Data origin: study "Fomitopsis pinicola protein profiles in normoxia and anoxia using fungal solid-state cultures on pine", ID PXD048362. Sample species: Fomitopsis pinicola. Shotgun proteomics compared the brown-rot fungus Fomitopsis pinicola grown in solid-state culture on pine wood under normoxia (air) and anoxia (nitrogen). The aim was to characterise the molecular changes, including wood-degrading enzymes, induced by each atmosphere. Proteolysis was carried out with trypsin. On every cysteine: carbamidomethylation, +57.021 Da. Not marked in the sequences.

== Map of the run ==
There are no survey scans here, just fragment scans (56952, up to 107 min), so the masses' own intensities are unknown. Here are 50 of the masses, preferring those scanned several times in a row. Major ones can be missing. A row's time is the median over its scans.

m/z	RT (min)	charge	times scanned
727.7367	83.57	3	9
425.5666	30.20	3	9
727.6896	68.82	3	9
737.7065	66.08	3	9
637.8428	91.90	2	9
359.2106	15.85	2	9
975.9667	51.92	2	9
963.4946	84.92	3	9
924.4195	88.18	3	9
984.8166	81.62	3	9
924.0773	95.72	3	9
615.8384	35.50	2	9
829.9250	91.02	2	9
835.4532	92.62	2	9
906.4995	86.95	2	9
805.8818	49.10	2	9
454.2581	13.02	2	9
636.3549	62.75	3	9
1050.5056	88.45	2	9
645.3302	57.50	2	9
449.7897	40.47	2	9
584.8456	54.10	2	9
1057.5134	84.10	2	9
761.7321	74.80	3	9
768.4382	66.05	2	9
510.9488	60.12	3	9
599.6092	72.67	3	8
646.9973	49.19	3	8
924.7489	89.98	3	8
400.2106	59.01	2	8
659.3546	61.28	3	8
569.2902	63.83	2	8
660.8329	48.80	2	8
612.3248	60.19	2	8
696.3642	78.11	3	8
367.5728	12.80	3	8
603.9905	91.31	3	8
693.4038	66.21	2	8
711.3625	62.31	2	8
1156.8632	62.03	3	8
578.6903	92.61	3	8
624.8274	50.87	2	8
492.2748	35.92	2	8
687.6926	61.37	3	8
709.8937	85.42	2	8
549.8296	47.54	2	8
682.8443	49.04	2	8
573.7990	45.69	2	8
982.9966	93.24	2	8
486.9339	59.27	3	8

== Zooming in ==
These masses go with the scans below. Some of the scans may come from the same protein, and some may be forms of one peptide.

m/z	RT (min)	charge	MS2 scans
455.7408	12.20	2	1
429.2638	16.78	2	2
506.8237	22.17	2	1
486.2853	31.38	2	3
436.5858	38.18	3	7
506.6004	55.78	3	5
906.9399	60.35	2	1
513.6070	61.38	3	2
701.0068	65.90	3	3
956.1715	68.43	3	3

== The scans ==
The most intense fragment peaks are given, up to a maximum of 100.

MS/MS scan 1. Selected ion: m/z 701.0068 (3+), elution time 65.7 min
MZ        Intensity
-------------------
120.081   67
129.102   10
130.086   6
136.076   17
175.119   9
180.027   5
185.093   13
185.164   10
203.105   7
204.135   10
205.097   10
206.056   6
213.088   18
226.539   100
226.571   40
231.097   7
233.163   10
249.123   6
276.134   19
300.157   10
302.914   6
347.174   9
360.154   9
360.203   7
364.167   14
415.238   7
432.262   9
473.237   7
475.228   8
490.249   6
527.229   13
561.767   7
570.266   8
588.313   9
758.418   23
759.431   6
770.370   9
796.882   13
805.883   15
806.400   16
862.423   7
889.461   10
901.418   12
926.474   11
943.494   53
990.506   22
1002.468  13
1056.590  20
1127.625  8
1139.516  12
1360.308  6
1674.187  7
Fragment annotation:
y(2) 204.14
y(3) 364.17
y(4) 527.23
y(8) 901.42
y(9) 1002.47
y(10) 1139.52
y(10)(2+) 570.27
y(14)(2+) 770.37
y(15)(2+) 805.88
y(16)(2+) 862.42
b(2) 231.10
y(1)-18 129.10
y(1)-17 130.09
y(15)-18(2+) 796.88
b(2)-18 213.09
b(3)-18 360.15
b(4)-18 473.24
a(2) 203.11
internal GAF 276.13
internal EGL 300.16
imm. F 120.08
imm. Y 136.08
Top candidate: ETFIATEGLHTGAFVYCGK - 0.99
Protein: Uncharacterized protein (FOMPIDRAFT_1047141, S8EF56, Fomitopsis schrenkii)

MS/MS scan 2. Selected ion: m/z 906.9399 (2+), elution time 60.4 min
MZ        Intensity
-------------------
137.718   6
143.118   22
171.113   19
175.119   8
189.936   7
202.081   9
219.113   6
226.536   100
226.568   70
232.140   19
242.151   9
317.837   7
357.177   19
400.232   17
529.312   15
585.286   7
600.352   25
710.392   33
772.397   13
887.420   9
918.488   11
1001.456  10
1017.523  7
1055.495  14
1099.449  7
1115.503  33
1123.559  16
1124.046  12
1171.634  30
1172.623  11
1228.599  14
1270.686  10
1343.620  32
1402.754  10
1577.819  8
Fragment annotation:
y(1) 175.12
y(2) 232.14
y(5) 529.31
y(6) 600.35
y(8) 772.40
y(9) 887.42
y(10) 1001.46
y(11) 1115.50
y(12) 1228.60
y(13) 1343.62
b(2) 171.11
b(3) 242.15
b(4) 357.18
b(6) 585.29
a(2) 143.12
Top candidate: GIADIDINNDGDAPTVGR - 0.99
Protein: DNA replication licensing factor MCM7 (MCM7, S8F568, Fomitopsis schrenkii)

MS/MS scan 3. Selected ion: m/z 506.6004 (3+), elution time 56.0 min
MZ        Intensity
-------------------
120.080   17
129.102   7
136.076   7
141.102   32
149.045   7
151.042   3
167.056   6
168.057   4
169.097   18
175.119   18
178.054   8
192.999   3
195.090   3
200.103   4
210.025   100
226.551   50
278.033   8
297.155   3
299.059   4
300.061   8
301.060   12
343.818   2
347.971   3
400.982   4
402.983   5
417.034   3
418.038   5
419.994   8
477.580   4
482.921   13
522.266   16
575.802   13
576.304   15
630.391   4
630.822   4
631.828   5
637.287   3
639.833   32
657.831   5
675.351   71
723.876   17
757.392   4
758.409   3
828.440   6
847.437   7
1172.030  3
Fragment annotation:
y(1) 175.12
y(4) 522.27
y(5) 637.29
y(7) 847.44
y(9)(2+) 575.80
y(10)(2+) 639.83
y(11)(2+) 675.35
y(12)(2+) 723.88
y(12)(3+) 482.92
b(2) 169.10
y(10)-18(2+) 630.82
a(2) 141.10
internal AQ 200.10
internal PAQ 297.16
imm. F 120.08
y(9)(2+)+i 576.30
Top candidate: APAQFRPLDFAER - 0.99
Protein: Uncharacterized protein (FOMPIDRAFT_1047141, S8EF56, Fomitopsis schrenkii)

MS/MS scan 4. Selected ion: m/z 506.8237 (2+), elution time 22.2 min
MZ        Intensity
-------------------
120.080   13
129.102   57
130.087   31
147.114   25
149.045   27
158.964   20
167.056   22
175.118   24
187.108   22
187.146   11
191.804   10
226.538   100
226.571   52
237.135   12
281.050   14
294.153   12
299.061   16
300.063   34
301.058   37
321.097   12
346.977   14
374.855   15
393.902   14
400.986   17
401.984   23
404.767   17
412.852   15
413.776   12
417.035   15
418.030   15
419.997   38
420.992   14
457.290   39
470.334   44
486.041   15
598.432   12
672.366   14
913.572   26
Fragment annotation:
y(1) 147.11
y(4) 470.33
y(5) 598.43
y(7)(2+) 413.78
y(8) 913.57
y(8)(2+) 457.29
b(2) 187.11
y(1)-18 129.10
y(1)-17 130.09
y(7)-18(2+) 404.77
Top candidate: VSEVKPLLK - 0.99
Protein: DNA replication licensing factor MCM7 (MCM7, S8F568, Fomitopsis schrenkii)

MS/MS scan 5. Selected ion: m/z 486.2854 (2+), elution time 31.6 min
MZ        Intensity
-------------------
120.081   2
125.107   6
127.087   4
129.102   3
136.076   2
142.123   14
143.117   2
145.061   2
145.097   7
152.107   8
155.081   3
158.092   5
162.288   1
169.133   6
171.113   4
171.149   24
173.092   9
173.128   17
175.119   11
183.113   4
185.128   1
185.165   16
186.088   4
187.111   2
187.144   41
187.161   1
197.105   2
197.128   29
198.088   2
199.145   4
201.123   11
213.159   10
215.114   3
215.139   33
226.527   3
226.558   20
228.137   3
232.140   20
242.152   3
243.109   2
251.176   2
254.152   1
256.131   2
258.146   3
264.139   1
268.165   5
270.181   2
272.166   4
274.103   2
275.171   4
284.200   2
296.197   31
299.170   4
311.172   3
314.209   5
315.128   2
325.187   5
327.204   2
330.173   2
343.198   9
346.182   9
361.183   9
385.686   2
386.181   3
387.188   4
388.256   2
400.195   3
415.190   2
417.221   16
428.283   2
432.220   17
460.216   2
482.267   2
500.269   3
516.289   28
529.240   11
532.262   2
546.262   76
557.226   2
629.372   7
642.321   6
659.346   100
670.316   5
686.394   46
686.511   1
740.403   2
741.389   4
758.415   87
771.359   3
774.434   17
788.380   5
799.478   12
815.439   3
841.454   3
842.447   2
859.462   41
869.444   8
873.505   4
Fragment annotation:
y(1) 175.12
y(2) 232.14
y(4) 346.18
y(5) 417.22
y(6) 516.29
y(7) 629.37
y(8) 686.39
y(9) 799.48
b(2) 173.09
b(4) 343.20
y(1)-17 158.09
y(2)-17 215.11
y(5)-17 400.20
b(2)-18 155.08
b(3)-18 268.17
b(4)-18 325.19
a(2) 145.10
internal AGG 186.09
internal AGGG 243.11
internal GIV 270.18
Top candidate: ATIGIVAGGGR - 0.99
Protein: Uncharacterized protein (FOMPIDRAFT_1047141, S8EF56, Fomitopsis schrenkii)
Likely also present: LTVLNAEGR, 2+, precursor 486.78. Ions: b(2) 215.14, b(3) 314.21, y(3) 361.18, y(4) 432.22, y(5) 546.26, y(6) 659.35, y(7) 758.42, y(8) 859.46

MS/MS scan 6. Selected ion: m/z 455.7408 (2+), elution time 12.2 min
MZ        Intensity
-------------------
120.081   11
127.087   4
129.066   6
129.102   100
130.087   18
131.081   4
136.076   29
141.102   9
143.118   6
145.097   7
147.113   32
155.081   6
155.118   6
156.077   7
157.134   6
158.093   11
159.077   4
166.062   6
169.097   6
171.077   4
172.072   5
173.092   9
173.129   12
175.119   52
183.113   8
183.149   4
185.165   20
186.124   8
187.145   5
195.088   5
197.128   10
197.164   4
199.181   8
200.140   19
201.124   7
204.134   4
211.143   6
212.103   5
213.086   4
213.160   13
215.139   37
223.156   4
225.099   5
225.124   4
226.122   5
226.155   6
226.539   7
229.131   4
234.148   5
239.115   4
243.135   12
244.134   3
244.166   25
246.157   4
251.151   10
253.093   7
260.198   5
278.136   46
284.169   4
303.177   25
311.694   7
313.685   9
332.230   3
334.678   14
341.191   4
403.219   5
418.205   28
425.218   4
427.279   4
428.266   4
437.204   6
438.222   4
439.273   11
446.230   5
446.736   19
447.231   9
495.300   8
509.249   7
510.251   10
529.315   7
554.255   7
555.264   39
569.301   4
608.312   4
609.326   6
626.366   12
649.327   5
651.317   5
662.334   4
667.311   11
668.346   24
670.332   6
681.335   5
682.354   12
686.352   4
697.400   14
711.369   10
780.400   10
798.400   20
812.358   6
Fragment annotation:
y(1) 175.12
y(3) 303.18
y(4) 418.21
y(5) 555.26
y(5)(2+) 278.14
y(6) 668.35
y(6)(2+) 334.68
b(2) 243.14
y(1)-17 158.09
y(6)-17 651.32
b(2)-18 225.12
a(2) 215.14
precursor-18(2+) 446.74
precursor-17(2+) 447.23
Top candidate: EIIHDAGR - 0.98
Protein: Uncharacterized protein (FOMPIDRAFT_1047141, S8EF56, Fomitopsis schrenkii)

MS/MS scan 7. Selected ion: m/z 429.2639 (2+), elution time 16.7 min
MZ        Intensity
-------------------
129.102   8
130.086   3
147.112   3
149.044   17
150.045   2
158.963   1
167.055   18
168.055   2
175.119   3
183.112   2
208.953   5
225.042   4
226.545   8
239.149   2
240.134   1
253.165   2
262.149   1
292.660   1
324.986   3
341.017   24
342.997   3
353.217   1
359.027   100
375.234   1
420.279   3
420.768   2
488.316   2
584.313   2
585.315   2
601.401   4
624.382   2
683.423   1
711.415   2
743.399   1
Fragment annotation:
y(1) 147.11
b(6) 624.38
b(7) 711.42
y(1)-18 129.10
y(1)-17 130.09
b(2)-17 253.17
a(7) 683.42
Top candidate: IRLPSGSK - 0.90
Protein: Uncharacterized protein (FOMPIDRAFT_1047141, S8EF56, Fomitopsis schrenkii)

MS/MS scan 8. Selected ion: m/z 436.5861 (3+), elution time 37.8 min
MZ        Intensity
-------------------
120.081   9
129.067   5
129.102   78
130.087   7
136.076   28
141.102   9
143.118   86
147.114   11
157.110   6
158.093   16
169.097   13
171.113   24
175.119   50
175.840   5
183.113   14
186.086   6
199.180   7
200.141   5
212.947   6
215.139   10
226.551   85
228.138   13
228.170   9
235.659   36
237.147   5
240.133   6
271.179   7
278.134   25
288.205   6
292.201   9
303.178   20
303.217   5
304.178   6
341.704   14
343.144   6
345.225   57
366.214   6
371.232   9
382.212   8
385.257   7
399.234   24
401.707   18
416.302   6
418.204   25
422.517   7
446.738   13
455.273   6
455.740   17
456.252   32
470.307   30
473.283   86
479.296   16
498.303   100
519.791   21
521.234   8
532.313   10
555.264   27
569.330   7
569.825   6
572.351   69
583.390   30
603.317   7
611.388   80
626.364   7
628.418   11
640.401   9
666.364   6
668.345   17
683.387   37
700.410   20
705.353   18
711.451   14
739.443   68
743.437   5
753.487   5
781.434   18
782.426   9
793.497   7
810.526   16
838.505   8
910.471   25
Against scan 6, this peptide measures about 397.27 Da heavier. The peaks in common include scan 6's y(1), y(3), y(4), y(5), y(5)(2+) and y(6). Moved by the same mass: scan 6's b(2) to 640.40 (b(6) here).
Fragment annotation:
y(1) 175.12
y(3) 303.18
y(4) 418.20
y(5) 555.26
y(5)(2+) 278.13
y(6) 668.35
y(7) 781.43
y(8) 910.47
y(8)(2+) 455.74
y(9)(2+) 519.79
y(10)(2+) 569.33
b(2) 171.11
b(6) 640.40
b(7) 753.49
y(1)-18 157.11
y(1)-17 158.09
y(7)-18(2+) 382.21
y(8)-18(2+) 446.74
a(2) 143.12
Top candidate: GIVKEIIHDAGR - 0.99
Protein: Uncharacterized protein (FOMPIDRAFT_1047141, S8EF56, Fomitopsis schrenkii)

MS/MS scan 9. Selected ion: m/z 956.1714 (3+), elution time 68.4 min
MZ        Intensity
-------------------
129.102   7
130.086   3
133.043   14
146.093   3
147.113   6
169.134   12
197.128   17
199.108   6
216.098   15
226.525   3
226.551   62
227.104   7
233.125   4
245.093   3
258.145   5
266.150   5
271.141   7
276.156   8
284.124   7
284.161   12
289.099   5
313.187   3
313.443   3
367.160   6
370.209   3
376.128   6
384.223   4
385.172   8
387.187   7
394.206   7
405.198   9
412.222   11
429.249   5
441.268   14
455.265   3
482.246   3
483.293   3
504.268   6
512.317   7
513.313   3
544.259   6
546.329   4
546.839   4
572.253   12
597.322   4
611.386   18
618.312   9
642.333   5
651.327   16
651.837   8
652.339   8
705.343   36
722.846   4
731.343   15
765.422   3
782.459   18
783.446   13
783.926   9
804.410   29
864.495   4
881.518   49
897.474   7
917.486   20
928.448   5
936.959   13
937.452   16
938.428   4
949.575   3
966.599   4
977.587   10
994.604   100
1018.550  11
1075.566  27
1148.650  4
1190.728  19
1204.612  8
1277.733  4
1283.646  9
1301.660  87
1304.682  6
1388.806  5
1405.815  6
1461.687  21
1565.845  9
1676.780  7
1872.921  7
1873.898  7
Fragment annotation:
y(1) 147.11
y(2) 276.16
y(3) 405.20
y(4) 504.27
y(5) 618.31
y(6) 705.34
y(7) 804.41
y(8) 917.49
y(9) 1018.55
y(10) 1075.57
y(11) 1204.61
y(12) 1301.66
y(12)(2+) 651.33
y(13) 1461.69
y(13)(2+) 731.34
y(15) 1676.78
y(17) 1872.92
y(17)(2+) 936.96
b(5) 512.32
b(6) 611.39
b(8) 782.46
b(9) 881.52
b(9)(2+) 441.27
b(10) 994.60
b(11)(2+) 546.33
b(12) 1190.73
b(14) 1405.82
b(15) 1565.85
y(1)-18 129.10
y(1)-17 130.09
y(2)-18 258.15
y(3)-18 387.19
y(12)-18 1283.65
y(12)-18(2+) 642.33
y(13)-17(2+) 722.85
y(17)-17(2+) 928.45
b(8)-17 765.42
b(9)-17 864.50
b(10)-17 977.59
b(14)-17 1388.81
internal PV-28 169.13
internal PV 197.13
internal PE-28 199.11
internal SQ 216.10
internal PE 227.10
internal PVS-18 266.15
internal VGN 271.14
internal PEG 284.12
internal PVS 284.16
internal AQL 313.19
internal VGNV 370.21
internal SQC 376.13
internal AQLA 384.22
internal PEGT 385.17
internal PVSQ 412.22
internal PVSQC 572.25
internal PEGTIV 597.32
imm. C(cam) 133.04
y(17)(2+)+i 937.45
Top candidate: KAQLAVGNVLPVSQCPEGTIVSNVEEK - 0.99
Protein: Uncharacterized protein (FOMPIDRAFT_1047141, S8EF56, Fomitopsis schrenkii)

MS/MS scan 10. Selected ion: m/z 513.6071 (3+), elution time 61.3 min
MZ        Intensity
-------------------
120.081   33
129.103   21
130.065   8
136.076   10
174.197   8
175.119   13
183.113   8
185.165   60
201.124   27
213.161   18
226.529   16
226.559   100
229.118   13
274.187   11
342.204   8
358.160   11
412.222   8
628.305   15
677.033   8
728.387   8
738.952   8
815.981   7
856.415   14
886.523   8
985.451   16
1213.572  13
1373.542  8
Fragment annotation:
y(3) 412.22
y(5) 628.31
y(7) 856.42
y(8) 985.45
y(10) 1213.57
b(2) 213.16
y(1)-18 129.10
a(2) 185.17
internal IDL 342.20
internal DLE 358.16
Top candidate: LVIDLEDISEHQK - 0.99
Protein: DNA replication licensing factor MCM7 (MCM7, S8F568, Fomitopsis schrenkii)

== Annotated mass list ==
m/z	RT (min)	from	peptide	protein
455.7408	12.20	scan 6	EIIHDAGR	Uncharacterized protein (S8EF56)
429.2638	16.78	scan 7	IRLPSGSK	Uncharacterized protein (S8EF56)
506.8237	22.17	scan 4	VSEVKPLLK	MCM7
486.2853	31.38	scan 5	ATIGIVAGGGR	Uncharacterized protein (S8EF56)
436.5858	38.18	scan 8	GIVKEIIHDAGR	Uncharacterized protein (S8EF56)
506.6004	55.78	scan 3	APAQFRPLDFAER	Uncharacterized protein (S8EF56)
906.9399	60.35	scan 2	GIADIDINNDGDAPTVGR	MCM7
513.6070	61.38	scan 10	LVIDLEDISEHQK	MCM7
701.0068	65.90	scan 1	ETFIATEGLHTGAFVYCGK	Uncharacterized protein (S8EF56)
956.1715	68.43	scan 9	KAQLAVGNVLPVSQCPEGTIVSNVEEK	Uncharacterized protein (S8EF56)

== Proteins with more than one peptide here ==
- Scans 1, 3, 5, 6, 7, 8 and 9: 7 peptides of Uncharacterized protein (FOMPIDRAFT_1047141, S8EF56, Fomitopsis schrenkii). These scans cover residues 24-36, 42-53, 73-118, 147-154 and 163-173 of its 254 residues.
- Scans 2, 4 and 10: 3 peptides of DNA replication licensing factor MCM7 (MCM7, S8F568, Fomitopsis schrenkii). These scans cover residues 36-53, 72-84 and 190-198 of its 791 residues.